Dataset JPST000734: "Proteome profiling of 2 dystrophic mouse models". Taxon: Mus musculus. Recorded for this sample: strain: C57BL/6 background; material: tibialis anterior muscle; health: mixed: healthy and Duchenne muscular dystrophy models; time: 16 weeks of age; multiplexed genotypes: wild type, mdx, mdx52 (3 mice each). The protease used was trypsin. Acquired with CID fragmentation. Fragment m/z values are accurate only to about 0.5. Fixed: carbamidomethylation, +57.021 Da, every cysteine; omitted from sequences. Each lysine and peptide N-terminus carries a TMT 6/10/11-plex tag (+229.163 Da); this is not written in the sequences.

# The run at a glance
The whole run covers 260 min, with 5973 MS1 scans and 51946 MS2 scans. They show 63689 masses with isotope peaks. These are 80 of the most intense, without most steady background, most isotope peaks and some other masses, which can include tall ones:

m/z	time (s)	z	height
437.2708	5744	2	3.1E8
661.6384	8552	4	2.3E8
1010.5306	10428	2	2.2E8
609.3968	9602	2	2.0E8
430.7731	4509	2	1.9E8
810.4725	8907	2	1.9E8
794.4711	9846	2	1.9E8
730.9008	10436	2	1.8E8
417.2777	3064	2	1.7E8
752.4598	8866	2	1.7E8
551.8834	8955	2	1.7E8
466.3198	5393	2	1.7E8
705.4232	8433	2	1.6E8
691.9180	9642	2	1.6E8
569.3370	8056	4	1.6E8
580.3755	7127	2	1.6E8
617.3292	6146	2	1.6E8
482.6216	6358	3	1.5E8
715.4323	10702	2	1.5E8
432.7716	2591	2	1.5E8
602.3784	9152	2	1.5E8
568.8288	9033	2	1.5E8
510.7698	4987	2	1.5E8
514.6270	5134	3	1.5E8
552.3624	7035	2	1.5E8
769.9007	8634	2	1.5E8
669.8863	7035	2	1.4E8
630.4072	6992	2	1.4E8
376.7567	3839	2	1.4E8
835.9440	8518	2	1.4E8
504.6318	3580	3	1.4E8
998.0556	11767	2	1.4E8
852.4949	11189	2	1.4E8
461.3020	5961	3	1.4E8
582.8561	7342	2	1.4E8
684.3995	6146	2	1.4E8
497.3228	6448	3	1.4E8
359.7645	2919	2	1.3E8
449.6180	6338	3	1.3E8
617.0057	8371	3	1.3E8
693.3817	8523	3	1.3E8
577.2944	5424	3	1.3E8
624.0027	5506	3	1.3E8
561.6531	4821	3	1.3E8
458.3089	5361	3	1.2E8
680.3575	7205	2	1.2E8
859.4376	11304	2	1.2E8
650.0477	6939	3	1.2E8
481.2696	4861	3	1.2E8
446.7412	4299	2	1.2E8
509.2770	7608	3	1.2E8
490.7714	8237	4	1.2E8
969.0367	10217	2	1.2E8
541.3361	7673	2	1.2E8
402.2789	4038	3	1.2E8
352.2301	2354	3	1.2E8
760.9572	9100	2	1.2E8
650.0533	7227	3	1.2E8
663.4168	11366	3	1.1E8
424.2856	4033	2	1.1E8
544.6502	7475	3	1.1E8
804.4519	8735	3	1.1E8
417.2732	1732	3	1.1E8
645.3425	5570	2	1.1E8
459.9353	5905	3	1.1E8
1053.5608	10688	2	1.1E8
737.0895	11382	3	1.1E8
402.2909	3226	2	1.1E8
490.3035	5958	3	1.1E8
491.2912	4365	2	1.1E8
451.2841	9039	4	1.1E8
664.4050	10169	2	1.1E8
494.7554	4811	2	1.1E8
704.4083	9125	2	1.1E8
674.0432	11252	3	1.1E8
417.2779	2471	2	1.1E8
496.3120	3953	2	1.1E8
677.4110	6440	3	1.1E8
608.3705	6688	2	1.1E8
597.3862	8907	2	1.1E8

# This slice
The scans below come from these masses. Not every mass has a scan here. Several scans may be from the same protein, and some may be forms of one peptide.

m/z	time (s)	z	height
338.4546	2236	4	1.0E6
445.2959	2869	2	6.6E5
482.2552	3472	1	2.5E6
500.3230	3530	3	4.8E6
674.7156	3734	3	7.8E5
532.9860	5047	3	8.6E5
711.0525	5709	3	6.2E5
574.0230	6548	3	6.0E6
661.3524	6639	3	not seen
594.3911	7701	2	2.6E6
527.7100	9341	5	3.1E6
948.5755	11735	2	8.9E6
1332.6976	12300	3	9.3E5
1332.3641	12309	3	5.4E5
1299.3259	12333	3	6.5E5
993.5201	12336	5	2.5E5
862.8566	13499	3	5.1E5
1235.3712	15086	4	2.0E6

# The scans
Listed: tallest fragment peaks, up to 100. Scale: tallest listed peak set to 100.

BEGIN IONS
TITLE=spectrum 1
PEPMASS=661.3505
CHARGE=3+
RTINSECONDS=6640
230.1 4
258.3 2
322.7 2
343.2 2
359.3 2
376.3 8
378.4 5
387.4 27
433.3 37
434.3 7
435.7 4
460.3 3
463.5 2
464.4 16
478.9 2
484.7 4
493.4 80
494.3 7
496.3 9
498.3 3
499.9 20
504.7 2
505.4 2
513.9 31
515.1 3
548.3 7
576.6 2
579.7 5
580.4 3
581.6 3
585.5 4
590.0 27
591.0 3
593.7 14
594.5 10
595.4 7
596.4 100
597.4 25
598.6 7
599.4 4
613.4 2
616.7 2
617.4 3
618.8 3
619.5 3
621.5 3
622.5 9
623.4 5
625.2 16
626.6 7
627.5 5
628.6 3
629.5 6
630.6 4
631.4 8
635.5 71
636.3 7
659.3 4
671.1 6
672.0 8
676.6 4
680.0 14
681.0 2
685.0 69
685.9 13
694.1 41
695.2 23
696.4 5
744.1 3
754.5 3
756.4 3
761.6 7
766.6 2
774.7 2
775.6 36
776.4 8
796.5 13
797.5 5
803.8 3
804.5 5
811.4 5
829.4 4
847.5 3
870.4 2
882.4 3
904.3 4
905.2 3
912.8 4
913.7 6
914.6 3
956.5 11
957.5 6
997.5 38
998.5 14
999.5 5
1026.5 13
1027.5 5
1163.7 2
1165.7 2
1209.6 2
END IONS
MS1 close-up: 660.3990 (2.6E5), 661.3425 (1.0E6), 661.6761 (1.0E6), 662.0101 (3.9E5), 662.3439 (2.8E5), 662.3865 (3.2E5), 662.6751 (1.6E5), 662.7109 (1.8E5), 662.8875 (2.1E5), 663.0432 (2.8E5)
Annotated peaks: y1 (376.3); y2 (433.3); y3 (596.4); y5 (796.5); y6 (956.5); y6++ (478.9); b2 (496.3); b3 (659.3); b4 (756.4); b5 (870.4); b6++ (464.4); b7 (1026.5); b7++ (513.9); b8++ (593.7); b10++ (694.1); b11++ (775.6); b9-H2O++ (635.5); b10-H2O++ (685.0); y2 isotope (434.3); y3 isotope (597.4); y5 isotope (797.5); y6 isotope (957.5); b7 isotope (1027.5)
Matches:
#1 EHYPNGVCTVYGK	0.90

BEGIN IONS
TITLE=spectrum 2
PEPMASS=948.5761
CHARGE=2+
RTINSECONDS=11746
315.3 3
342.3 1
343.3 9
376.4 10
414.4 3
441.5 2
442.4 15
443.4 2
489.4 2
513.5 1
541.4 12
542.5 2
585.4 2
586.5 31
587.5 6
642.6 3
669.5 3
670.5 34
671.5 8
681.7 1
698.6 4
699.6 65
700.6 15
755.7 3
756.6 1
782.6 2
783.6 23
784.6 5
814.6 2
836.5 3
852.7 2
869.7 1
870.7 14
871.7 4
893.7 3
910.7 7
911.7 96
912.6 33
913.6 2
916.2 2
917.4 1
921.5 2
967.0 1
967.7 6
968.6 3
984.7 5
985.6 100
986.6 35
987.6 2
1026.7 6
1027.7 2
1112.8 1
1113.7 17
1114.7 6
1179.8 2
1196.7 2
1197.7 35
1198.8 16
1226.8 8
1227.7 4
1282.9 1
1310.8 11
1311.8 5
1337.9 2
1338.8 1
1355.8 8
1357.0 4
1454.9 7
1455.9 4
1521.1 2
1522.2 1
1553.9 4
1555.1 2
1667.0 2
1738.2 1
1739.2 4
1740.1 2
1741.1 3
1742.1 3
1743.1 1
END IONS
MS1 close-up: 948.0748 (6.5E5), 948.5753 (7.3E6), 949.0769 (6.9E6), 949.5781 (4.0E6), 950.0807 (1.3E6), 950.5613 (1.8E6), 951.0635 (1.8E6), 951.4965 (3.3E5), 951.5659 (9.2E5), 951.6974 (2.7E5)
Annotated peaks: y1 (376.4); y2 (489.4); y3 (586.5); y4 (699.6); y5 (814.6); y6 (911.7); y7 (1026.7); y8 (1113.7); y9 (1226.8); y10 (1355.8); y11 (1454.9); y12 (1553.9); b1 (343.3); b2 (442.4); b3 (541.4); b4 (670.5); b5 (783.6); b6 (870.7); b7 (985.6); b9 (1197.7); b10 (1310.8); b12 (1521.1); y6-H2O (893.7); y10-H2O (1337.9); y10-H2O++ (669.5); b6-H2O (852.7); b7-H2O (967.7); b9-H2O (1179.8); a1 (315.3); a2 (414.4); a3 (513.5); a4 (642.6); a5 (755.7); b2 isotope (443.4); b3 isotope (542.5); y3 isotope (587.5); b4 isotope (671.5); y4 isotope (700.6); b5 isotope (784.6); b6 isotope (871.7); y6 isotope (912.6); b7-H2O isotope (968.6); b7 isotope (986.6); y7 isotope (1027.7); y8 isotope (1114.7); b9 isotope (1198.8); y9 isotope (1227.7); b10 isotope (1311.8); y10 isotope (1357.0); y11 isotope (1455.9); b12 isotope (1522.2)
Matches:
#1 LVVEISDPDLPLK	0.99

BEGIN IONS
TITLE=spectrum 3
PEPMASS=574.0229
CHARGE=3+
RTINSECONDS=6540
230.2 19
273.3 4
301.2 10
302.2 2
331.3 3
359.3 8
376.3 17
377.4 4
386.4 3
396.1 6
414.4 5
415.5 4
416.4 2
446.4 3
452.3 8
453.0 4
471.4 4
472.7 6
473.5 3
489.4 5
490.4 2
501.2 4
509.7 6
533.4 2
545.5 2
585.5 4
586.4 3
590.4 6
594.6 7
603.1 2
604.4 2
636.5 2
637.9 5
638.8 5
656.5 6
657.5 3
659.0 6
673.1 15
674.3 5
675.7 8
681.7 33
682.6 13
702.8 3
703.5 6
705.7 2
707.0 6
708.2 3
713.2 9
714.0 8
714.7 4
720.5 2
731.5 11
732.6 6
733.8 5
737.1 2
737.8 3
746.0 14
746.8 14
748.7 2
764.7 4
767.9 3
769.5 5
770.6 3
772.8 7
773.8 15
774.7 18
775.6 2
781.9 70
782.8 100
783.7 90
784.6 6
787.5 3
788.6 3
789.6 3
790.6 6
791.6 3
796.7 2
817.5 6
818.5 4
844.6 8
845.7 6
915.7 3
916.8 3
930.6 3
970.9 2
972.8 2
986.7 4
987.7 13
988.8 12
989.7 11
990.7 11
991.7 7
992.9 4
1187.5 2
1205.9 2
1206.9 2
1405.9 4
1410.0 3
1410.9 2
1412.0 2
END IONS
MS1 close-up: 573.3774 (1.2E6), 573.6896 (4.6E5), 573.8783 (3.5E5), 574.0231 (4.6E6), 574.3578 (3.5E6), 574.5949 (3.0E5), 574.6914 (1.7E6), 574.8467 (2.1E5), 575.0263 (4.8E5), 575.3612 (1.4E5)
Annotated peaks: y1 (376.3); y3 (790.6); y7++ (594.6); y9++ (681.7); b2 (446.4); b3 (533.4); b4 (590.4); b5 (703.5); b6 (817.5); b7 (930.6); b8 (987.7); b9++ (673.1); a1 (331.3); y1 isotope (377.4); y3 isotope (791.6); b6 isotope (818.5)
Matches:
#1 ESSGLNLGKK	0.99

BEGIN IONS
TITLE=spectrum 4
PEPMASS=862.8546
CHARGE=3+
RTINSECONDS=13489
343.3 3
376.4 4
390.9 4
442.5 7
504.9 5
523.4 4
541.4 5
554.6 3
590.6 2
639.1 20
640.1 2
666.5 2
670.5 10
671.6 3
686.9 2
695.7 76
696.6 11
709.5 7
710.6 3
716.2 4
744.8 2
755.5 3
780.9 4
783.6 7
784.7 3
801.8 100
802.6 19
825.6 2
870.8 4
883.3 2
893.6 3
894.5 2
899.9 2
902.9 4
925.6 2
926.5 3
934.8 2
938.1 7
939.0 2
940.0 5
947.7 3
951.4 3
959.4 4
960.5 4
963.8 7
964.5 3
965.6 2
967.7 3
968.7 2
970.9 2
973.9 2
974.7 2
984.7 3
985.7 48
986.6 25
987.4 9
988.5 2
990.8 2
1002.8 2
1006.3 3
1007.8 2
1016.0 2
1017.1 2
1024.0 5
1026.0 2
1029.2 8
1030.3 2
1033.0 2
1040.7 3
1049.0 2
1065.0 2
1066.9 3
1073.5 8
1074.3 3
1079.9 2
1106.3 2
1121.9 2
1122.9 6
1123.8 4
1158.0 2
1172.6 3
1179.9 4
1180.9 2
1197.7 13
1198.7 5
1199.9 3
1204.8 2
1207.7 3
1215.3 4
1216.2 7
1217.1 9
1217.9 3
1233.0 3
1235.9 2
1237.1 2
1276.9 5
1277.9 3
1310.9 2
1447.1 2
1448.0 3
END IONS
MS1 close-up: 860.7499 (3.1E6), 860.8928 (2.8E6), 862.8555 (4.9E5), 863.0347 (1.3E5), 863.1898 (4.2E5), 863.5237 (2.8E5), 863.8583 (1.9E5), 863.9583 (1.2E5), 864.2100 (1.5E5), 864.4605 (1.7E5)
Against scan 2, this peptide measures about 690.40 Da heavier. Recurring here: scan 2's b2, b3, b4, b5, b7, b9, b10 and y1. Shifted by that mass: scan 2's y2 to 1179.9 (y5 here), y3 to 1276.9 (y6 here).
Annotated peaks: y1 (376.4); y3 (709.5); y4 (1066.9); y5 (1179.9); y6 (1276.9); y6++ (639.1); y9++ (801.8); y15++ (1122.9); b1 (343.3); b2 (442.5); b3 (541.4); b4 (670.5); b5 (783.6); b7 (985.7); b9 (1197.7); b10 (1310.9); b15++ (1106.3); y7++ or b11-H2O++ (695.7); b4 isotope (671.6); y3 isotope (710.6); b5 isotope (784.7); b7 isotope (986.6); y5 isotope (1180.9); b9 isotope (1198.7); y6 isotope (1277.9)
Matches:
#1 LVVEISDPDLPLKWFK	0.99

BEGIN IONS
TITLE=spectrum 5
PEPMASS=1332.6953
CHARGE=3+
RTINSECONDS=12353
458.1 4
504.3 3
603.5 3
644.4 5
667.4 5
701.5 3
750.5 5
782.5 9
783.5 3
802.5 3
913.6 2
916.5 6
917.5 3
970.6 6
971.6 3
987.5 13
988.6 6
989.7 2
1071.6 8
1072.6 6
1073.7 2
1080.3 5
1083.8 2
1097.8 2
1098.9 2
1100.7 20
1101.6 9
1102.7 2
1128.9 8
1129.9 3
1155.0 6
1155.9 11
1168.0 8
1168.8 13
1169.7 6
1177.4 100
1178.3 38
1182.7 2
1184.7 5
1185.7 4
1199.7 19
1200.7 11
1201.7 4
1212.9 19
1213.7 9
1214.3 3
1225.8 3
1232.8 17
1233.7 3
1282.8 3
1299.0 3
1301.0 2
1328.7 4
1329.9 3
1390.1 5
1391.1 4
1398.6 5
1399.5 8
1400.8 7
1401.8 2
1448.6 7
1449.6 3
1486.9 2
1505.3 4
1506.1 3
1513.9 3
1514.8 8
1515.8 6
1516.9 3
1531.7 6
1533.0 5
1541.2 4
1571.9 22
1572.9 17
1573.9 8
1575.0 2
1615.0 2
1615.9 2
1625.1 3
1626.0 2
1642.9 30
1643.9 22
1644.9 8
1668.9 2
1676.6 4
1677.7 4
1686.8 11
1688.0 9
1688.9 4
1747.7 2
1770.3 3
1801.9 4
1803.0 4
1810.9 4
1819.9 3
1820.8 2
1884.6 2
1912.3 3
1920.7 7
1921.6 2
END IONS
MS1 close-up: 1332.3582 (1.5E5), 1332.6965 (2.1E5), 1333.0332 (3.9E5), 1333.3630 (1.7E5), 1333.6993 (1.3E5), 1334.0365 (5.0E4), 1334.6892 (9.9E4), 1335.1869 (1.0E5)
Annotated peaks: y2 (504.3); y3 (603.5); y4 (750.5); y5 (913.6); y6 (970.6); y7 (1071.6); y8 (1184.7); y10 (1400.8); y12 (1572.9); y17++ (1177.4); b3 (644.4); b4 (701.5); b5 (802.5); b6 (916.5); b7 (987.5); b8 (1100.7); b9 (1199.7); b10 (1328.7); b11 (1514.8); b12 (1642.9); b15++ (1097.8); b17++ (1212.9); b23++ (1513.9); y17-H2O++ (1168.8); b9-NH3 (1182.7); b6 isotope (917.5); y6 isotope (971.6); b7 isotope (988.6); b8 isotope (1101.6); y8 isotope (1185.7); b9 isotope (1200.7); b10 isotope (1329.9); y10 isotope (1401.8); y12 isotope (1573.9); b12 isotope (1643.9)
Matches:
#1 EVWGTNALVEWQPPKDDGN(deam)SEITGYFVQK	0.85
#2 EVWGTNALVEWQ(deam)PPKDDGNSEITGYFVQK	0.05
The fragments leave the site open.

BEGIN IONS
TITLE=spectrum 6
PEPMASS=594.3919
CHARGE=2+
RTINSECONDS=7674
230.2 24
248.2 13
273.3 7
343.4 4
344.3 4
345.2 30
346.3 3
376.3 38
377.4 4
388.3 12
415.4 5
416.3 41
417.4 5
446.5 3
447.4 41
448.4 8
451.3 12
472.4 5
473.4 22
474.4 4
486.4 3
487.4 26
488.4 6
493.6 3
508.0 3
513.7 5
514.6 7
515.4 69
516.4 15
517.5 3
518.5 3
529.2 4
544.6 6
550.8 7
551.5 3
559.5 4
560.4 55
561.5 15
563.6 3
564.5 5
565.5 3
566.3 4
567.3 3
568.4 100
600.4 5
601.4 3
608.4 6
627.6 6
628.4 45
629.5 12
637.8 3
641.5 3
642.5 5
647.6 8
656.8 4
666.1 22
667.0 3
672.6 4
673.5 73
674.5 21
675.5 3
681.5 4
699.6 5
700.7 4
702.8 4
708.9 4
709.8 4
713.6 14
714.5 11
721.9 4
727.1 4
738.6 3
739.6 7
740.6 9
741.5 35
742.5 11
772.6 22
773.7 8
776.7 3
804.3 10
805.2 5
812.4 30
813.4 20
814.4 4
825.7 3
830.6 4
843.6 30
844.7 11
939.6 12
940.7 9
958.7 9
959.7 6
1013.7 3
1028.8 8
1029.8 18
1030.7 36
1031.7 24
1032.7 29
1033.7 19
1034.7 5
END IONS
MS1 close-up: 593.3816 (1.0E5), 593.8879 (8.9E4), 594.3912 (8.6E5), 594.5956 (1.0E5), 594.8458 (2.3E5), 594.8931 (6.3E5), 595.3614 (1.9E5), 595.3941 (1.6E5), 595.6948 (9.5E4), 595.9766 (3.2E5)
Annotated peaks: y1 (376.3); y2 (447.4); y3 (560.4); y4 (673.5); y5 (772.6); y6 (843.6); b1 (345.2); b2 (416.3); b3 (515.4); b4 (628.4); b5 (741.5); a2 (388.3); a3 (487.4); a4 (600.4); y1 isotope (377.4); b2 isotope (417.4); y2 isotope (448.4); b3 isotope (516.4); y3 isotope (561.5); b4 isotope (629.5); y4 isotope (674.5); b5 isotope (742.5); y5 isotope (773.7); y6 isotope (844.7)
Matches:
#1 DAVILAK	0.99

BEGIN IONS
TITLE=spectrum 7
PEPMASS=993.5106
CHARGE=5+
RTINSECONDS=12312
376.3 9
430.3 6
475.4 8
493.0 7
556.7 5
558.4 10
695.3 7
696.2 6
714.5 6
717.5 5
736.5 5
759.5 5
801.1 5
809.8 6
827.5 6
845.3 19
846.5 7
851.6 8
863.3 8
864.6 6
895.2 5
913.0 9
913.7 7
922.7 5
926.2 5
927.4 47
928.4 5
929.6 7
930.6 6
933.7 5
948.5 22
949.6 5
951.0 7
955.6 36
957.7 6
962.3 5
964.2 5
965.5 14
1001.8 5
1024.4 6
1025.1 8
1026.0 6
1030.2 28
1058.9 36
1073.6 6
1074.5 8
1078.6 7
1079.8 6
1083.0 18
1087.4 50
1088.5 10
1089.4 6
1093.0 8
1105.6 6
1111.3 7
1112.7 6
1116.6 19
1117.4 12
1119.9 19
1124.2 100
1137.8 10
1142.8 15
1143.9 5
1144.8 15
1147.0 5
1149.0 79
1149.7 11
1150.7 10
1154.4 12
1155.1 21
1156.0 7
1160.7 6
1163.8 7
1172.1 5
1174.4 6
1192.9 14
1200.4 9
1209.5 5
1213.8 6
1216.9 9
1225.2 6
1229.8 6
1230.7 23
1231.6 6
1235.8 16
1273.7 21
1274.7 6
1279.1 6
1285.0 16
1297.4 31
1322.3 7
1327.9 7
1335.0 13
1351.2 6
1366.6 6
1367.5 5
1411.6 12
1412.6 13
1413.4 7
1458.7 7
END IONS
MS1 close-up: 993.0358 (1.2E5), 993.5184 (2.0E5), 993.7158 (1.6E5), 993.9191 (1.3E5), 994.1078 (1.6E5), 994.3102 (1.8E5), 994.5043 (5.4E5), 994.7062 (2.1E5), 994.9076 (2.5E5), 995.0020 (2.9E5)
Annotated peaks: y1 (376.3); y5 (717.5); y15++ (913.0); y17++ (1058.9); y27+++ (1154.4); y30+++ (1285.0); b4 (558.4); b5 (695.3); b9 (1112.7)
Matches:
#1 EGAAHAFAQYN(deam)LDQFTPVKIEGYEDQVLITEHGDLGNGK	0.40
#2 none of these	0.60

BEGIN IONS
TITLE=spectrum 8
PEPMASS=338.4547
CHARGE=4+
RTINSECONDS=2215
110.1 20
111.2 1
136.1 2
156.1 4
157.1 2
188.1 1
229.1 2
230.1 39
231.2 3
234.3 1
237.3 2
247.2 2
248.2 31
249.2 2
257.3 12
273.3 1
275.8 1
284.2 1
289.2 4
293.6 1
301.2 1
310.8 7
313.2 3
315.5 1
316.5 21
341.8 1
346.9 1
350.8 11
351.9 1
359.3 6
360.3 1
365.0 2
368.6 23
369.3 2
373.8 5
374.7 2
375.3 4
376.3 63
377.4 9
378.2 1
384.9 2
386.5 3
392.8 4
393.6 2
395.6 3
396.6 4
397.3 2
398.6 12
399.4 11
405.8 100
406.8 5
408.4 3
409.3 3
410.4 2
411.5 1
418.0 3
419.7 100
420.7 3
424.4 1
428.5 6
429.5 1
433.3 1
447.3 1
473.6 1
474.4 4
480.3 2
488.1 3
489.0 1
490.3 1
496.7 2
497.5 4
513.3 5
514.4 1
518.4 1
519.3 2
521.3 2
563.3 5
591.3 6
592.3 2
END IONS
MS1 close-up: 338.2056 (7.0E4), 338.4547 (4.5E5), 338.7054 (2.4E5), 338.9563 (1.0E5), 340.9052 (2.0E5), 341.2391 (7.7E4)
Annotated peaks: y1 (376.3); b4-H2O++ (316.5); a1 (289.2); y2++ or b3++ (257.3); y5++ or b6++ (419.7); H immonium (110.1); y1 isotope (377.4)
Matches:
#1 SPVHSTHK	0.85
#2 none of these	0.15

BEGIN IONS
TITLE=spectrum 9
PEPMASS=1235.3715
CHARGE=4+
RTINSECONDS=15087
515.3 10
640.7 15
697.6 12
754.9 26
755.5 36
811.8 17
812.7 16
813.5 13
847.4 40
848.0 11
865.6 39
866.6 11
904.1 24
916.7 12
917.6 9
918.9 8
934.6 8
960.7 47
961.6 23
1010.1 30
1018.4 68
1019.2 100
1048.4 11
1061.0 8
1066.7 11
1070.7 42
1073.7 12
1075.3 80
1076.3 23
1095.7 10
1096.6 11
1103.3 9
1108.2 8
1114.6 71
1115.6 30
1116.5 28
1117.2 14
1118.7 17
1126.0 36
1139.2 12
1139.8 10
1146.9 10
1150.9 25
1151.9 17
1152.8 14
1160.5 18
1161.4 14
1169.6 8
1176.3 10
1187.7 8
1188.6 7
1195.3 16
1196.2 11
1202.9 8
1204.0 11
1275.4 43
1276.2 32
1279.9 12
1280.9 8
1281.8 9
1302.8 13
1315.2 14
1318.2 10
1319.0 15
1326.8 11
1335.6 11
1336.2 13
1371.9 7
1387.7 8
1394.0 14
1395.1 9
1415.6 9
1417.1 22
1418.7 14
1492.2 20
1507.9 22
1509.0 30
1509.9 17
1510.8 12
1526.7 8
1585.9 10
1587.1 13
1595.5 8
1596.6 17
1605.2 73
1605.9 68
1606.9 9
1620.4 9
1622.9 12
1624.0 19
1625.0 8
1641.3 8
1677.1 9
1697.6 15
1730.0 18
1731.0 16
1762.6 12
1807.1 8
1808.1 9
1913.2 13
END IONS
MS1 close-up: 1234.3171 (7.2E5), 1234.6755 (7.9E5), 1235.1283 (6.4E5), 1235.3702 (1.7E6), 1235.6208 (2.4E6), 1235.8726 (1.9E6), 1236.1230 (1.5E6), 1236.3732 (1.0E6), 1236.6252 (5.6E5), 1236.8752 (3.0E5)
Annotated peaks: y5 (916.7); y7 (1114.6); y10 (1387.7); y12 (1585.9); y18++ (1139.2); y21++ (1319.0); y23++ (1418.7); y24++ (1492.2); y26++ (1605.2); y27++ (1641.3); y29++ (1762.6); b3 (515.3); b7 (960.7); b8 (1073.7); b9 (1187.7); b10 (1302.8); b11 (1415.6); b14 (1730.0); b14++ (865.6); b21++ (1275.4); b33++ (1913.2); y7-H2O (1096.6); b12-H2O (1526.7); y26+++ or y17++ (1070.7); y5 isotope (917.6); b7 isotope (961.6); y7 isotope (1115.6); b14 isotope (1731.0)
Matches:
#1 GLDLQGFLNDLENAPEFSIFVLHACAHN(deam)PTGTDPTPEQWK	0.65
#2 GLDLQGFLNDLENAPEFSIFVLHACAHNPTGTDPTPEQWK selected as M+1	0.20
#3 none of these	0.15

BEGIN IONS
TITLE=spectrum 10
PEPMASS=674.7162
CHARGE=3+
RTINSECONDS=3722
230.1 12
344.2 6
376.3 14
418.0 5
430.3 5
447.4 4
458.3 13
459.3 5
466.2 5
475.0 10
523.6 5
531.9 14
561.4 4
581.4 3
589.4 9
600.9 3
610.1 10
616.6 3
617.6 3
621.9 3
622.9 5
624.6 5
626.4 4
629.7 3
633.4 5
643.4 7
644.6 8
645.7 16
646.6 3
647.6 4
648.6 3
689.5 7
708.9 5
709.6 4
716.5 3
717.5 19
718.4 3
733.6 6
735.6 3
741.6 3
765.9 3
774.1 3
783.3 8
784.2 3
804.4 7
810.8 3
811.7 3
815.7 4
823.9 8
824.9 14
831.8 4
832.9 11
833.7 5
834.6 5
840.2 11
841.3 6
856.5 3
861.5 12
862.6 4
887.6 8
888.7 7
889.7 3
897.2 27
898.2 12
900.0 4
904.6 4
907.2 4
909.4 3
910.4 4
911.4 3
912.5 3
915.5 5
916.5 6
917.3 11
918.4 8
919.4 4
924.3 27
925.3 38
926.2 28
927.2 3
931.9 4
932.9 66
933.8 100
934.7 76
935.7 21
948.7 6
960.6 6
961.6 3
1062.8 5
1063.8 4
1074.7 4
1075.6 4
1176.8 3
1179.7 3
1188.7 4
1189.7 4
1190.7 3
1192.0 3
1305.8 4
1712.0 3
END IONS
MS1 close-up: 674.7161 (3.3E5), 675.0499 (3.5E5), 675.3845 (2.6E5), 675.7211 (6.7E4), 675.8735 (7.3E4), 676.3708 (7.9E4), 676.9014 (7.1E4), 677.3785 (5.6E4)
Annotated peaks: y1 (376.3); y2 (733.6); y4 (948.7); y4++ (475.0); y5 (1062.8); y5++ (531.9); y6++ (581.4); y7++ (610.1); y8 (1305.8); y11++ (840.2); b1 (344.2); b2 (458.3); b3 (589.4); b5 (804.4); b6 (861.5); b7 (960.6); b8 (1074.7); b9 (1188.7); b10++ (645.7); y2-NH3 (716.5); y8-H2O++ (644.6); a2 (430.3); a3 (561.4); y9++ or b4 (717.5); b2 isotope (459.3); b6 isotope (862.6); b7 isotope (961.6); y5 isotope (1063.8)
Matches:
#1 NNMQSGVNNTKK	0.99

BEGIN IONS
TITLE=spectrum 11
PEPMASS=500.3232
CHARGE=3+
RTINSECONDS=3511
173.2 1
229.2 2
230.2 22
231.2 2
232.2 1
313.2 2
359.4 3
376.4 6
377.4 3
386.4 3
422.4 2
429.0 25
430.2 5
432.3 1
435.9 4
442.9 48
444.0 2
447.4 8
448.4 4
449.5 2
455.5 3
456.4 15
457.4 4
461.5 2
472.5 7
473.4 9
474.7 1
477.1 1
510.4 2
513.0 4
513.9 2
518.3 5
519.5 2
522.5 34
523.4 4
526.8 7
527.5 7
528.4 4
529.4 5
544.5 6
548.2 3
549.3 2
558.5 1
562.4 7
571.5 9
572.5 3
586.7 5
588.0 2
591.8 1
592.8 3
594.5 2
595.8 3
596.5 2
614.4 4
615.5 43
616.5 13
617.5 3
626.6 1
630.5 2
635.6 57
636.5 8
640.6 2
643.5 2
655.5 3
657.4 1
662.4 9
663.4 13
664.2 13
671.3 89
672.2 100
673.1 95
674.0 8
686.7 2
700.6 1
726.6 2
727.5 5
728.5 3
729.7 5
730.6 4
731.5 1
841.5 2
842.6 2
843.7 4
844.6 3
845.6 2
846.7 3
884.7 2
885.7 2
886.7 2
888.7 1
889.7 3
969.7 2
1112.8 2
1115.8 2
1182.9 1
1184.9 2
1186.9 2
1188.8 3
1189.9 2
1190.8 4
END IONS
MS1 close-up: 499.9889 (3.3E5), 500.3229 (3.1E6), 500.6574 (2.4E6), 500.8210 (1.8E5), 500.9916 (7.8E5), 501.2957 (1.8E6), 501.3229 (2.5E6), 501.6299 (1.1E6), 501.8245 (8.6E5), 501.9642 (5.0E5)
Annotated peaks: y1 (376.4); y2 (447.4); y4 (615.5); y6++ (522.5); b2 (456.4); b3 (527.5); b4 (884.7); b4++ (442.9); b7++ (562.4); b2 isotope (457.4); y4 isotope (616.5)
Matches:
#1 PEAKPAAK	0.99

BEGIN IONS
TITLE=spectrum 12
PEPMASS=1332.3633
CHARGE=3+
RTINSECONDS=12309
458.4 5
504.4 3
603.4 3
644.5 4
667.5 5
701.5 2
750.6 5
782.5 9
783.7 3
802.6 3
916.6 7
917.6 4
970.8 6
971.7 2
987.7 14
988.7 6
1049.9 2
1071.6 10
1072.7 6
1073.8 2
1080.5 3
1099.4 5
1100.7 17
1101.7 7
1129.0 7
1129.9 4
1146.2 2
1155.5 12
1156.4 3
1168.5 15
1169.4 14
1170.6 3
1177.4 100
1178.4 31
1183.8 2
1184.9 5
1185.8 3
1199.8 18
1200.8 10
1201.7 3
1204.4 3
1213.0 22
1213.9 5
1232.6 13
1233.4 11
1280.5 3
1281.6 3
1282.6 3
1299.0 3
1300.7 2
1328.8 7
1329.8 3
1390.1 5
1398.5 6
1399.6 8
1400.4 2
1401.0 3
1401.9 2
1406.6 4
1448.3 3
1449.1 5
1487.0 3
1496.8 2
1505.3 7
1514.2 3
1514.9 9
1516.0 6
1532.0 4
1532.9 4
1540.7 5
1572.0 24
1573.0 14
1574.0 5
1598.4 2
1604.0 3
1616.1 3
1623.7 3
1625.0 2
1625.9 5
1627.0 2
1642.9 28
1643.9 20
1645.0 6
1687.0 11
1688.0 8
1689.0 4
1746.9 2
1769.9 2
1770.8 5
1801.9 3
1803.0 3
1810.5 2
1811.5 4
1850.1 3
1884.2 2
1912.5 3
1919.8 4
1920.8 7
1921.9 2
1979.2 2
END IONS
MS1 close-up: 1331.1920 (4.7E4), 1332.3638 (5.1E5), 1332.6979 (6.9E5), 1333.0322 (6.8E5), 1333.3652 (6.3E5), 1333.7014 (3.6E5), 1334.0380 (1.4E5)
Against scan 5, this peptide measures about 1.00 Da lighter. Shared peaks include that scan's b12, b17++, y2, y4, y6, y7, y8 and y17++.
Annotated peaks: y2 (504.4); y4 (750.6); y6 (970.8); y7 (1071.6); y8 (1184.9); y12 (1572.0); y13 (1687.0); y17++ (1177.4); b2 (458.4); b3 (644.5); b4 (701.5); b5 (802.6); b6 (916.6); b7 (987.7); b8 (1100.7); b9 (1199.8); b10 (1328.8); b12 (1642.9); b16++ (1155.5); b17++ (1213.0); y17-H2O++ (1168.5); b12-H2O (1625.0); b12-NH3 (1625.9); y11 or b11 (1514.9); b6 isotope (917.6); y6 isotope (971.7); b7 isotope (988.7); b8 isotope (1101.7); y8 isotope (1185.8); b9 isotope (1200.8); b10 isotope (1329.8); y12 isotope (1573.0); b12-NH3 isotope (1627.0); b12 isotope (1643.9)
Matches:
#1 EVWGTNALVEWQPPKDDGNSEITGYFVQK	0.99

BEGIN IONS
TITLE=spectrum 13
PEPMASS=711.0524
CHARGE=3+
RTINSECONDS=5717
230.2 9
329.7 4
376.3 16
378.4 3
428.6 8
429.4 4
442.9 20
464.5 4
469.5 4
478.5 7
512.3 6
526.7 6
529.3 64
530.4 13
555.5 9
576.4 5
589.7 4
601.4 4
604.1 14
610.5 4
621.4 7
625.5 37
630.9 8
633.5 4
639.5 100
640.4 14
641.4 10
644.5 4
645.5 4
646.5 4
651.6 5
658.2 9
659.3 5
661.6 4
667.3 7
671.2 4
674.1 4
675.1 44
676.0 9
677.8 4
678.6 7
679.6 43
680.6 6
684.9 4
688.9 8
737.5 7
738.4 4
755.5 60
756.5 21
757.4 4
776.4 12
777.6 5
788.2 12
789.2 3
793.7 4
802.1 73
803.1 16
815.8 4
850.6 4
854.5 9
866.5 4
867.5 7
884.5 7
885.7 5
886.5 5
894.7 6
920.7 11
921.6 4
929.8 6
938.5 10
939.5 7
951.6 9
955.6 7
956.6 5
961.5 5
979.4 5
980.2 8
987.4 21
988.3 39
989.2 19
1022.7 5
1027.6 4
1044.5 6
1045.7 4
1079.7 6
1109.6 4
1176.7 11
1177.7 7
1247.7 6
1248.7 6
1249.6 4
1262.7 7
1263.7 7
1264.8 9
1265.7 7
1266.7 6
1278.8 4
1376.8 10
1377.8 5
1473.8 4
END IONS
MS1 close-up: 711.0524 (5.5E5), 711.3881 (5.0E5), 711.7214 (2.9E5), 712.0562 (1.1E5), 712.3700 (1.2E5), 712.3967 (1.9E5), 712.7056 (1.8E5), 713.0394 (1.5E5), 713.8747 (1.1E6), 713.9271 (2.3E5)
Annotated peaks: y5 (529.3); y8 (854.5); y10 (1022.7); y11 (1079.7); y12 (1176.7); y13 (1247.7); y18++ (894.7); b6 (884.5); b6++ (442.9); b7 (955.6); b9 (1109.6); b9++ (555.5); b10++ (604.1); b11++ (639.5); b14++ (802.1); b15++ (850.6); b6-H2O (866.5); b6-NH3 (867.5); b7-NH3 (938.5); b17-H2O++ (920.7); y7 or b5 (755.5); y14 or b12 (1376.8); y5 isotope (530.4); b7-NH3 isotope (939.5); b7 isotope (956.6); y12 isotope (1177.7); y13 isotope (1248.7)
Matches:
#1 NSARPEAPGPAVPEPASVR	0.99

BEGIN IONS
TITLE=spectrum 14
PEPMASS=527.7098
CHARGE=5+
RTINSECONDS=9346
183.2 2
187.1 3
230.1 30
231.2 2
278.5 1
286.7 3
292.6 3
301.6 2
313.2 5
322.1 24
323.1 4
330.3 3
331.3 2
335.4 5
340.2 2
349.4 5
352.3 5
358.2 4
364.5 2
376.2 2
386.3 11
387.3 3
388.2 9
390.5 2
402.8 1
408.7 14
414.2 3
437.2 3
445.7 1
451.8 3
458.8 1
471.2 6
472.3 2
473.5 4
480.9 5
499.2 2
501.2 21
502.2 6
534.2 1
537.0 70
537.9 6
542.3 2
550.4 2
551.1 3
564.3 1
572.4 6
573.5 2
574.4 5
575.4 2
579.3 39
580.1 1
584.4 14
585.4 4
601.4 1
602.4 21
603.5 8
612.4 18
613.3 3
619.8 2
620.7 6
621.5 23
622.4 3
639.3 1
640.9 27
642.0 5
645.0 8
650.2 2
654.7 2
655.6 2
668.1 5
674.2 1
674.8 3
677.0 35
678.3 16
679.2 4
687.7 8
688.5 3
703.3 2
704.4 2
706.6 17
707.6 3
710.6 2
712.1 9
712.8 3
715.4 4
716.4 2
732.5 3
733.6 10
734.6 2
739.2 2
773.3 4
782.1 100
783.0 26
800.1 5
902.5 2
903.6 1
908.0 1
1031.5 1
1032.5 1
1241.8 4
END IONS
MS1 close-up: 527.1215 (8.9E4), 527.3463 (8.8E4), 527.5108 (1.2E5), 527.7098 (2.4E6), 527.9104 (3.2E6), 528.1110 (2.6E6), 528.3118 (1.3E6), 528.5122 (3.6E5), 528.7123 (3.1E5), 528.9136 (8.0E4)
Annotated peaks: y2 (322.1); y3 (437.2); y5 (703.3); y7++ (612.4); y8++ (677.0); y10++ (782.1); y11+++ (640.9); y12+++ (678.3); y13+++ (712.1); b2 (388.2); b3 (501.2); b4 (602.4); b5 (715.4); b6++ (537.0); b9++ (706.6); b4-H2O (584.4); y9++ or b13+++ (733.6); b3 isotope (502.2); b4 isotope (603.5); b5 isotope (716.4)
Matches:
#1 TGITLKPLEYKEHDFR	0.99

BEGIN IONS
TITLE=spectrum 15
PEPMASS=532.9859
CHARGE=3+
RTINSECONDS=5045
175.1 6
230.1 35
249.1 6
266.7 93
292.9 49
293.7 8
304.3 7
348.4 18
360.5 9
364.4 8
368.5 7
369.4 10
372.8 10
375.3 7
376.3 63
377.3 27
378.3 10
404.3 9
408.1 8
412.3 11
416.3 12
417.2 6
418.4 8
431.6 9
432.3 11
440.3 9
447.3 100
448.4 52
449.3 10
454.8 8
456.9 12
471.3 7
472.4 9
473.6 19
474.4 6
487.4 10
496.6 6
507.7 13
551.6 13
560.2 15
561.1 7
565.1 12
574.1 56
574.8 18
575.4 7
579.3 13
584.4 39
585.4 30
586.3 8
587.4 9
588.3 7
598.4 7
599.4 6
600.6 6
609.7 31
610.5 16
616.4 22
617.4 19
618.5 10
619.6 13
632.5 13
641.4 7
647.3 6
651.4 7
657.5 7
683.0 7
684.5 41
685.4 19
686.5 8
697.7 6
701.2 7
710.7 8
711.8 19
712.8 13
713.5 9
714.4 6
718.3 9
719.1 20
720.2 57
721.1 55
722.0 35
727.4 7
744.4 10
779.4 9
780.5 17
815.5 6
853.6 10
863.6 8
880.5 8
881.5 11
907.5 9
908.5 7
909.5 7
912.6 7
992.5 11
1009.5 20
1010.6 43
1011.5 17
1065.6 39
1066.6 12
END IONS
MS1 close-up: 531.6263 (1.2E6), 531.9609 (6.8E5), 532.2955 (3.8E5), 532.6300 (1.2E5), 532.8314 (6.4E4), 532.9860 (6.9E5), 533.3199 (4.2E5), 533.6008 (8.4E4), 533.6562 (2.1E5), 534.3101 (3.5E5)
Annotated peaks: y1 (175.1); y2++ (266.7); y3 (647.3); y4 (744.4); y4++ (372.8); y5 (815.5); y6 (912.6); y6++ (456.9); y7++ (507.7); y9++ (579.3); b2 (440.3); b4 (584.4); b4++ (292.9); b7 (853.6); b9 (1065.6); y4-NH3 (727.4); a2 (412.3); b9 isotope (1066.6)
Matches:
#1 PLSGTPAPN(deam)KR	0.98

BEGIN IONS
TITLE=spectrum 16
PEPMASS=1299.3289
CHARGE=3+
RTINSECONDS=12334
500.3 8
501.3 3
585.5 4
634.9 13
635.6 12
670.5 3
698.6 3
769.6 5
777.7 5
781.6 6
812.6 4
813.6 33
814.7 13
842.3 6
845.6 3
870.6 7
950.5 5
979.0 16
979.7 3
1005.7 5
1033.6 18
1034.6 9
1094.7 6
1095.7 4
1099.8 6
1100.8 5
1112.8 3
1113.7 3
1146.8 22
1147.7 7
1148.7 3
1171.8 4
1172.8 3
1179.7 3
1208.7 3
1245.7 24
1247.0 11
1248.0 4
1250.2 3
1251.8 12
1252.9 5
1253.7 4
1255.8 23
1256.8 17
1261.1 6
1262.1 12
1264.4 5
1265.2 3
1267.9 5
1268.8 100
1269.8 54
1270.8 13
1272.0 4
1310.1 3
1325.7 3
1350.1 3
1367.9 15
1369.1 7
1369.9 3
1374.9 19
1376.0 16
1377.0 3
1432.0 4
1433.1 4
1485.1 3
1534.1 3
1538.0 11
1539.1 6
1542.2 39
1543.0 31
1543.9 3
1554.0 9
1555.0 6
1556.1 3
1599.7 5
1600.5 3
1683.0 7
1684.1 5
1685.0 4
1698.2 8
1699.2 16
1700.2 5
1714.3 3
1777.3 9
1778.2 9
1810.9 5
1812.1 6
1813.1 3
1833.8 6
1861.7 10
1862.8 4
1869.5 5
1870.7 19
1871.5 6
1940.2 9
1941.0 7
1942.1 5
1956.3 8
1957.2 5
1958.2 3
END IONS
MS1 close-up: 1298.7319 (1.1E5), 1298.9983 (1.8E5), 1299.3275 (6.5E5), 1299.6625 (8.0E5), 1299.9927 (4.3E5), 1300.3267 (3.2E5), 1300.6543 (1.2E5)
Annotated peaks: y4 (500.3); y9++ (635.6); y15++ (979.0); y19++ (1262.1); y24++ (1542.2); y30++ (1777.3); b5 (585.5); b6 (698.6); b7 (813.6); b8 (870.6); b9 (1033.6); b10 (1146.8); b11 (1245.7); b12 (1374.9); b13 (1538.0); b15 (1810.9); b16 (1940.2); b27++ (1699.2); b30++ (1861.7); y9-H2O (1251.8); b21-H2O++ (1255.8); y4 isotope (501.3); b7 isotope (814.7); b9 isotope (1034.6); b10 isotope (1147.7); y9-H2O isotope (1252.9); b13 isotope (1539.1); b15 isotope (1812.1); b16 isotope (1941.0)
Matches:
#1 IGAGGIDGYLVEYCLEGSEEWVPAN(deam)KEPVER	0.40
#2 IGAGGIDGYLVEYCLEGSEEWVPANKEPVER selected as M+1	0.20
#3 none of these	0.40
Either deamidation, or the instrument picked a heavier isotope.

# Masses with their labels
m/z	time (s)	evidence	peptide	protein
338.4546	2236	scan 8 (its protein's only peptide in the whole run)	SPVHSTHK	Znf235 (rests on one peptide)
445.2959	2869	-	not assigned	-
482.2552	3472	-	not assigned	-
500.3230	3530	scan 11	PEAKPAAK	Mybpc2
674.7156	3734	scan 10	NNMQSGVNNTKK	Ndufs4
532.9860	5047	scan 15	PLSGTPAPN(deam)KR	Myoz1
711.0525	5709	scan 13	NSARPEAPGPAVPEPASVR	Synpo2l
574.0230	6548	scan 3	ESSGLNLGKK	Myoz1
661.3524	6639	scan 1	EHYPNGVCTVYGK	Capza2
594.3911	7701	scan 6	DAVILAK	Mybpc2
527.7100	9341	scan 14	TGITLKPLEYKEHDFR	Mybpc2
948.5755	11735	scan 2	LVVEISDPDLPLK	Mybpc2
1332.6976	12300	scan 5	EVWGTNALVEWQPPKDDGN(deam)SEITGYFVQK (site uncertain)	Mybpc2
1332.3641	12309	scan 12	EVWGTNALVEWQPPKDDGNSEITGYFVQK	Mybpc2
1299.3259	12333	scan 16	IGAGGIDGYLVEYCLEGSEEWVPAN(deam)KEPVER (only a guess)	Mybpc2, if the peptide is right
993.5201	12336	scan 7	EGAAHAFAQYN(deam)LDQFTPVKIEGYEDQVLITEHGDLGNGK (only a guess)	Capza2, if the peptide is right
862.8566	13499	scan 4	LVVEISDPDLPLKWFK	Mybpc2
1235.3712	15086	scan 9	GLDLQGFLNDLENAPEFSIFVLHACAHN(deam)PTGTDPTPEQWK (modification uncertain)	Got1

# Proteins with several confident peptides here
- Scans 2, 4, 5, 6, 11, 12 and 14: 6 peptides of Myosin-binding protein C, fast-type (Mybpc2, Q5XKE0). These scans cover residues 2-9, 64-70, 271-286, 938-966 and 1025-1040 of its 1136 residues. Scan 16 may belong here too.
- Scans 3 and 15: 2 peptides of Myozenin-1 (Myoz1, Q9JK37). These scans cover residues 2-12 and 28-37 of its 296 residues.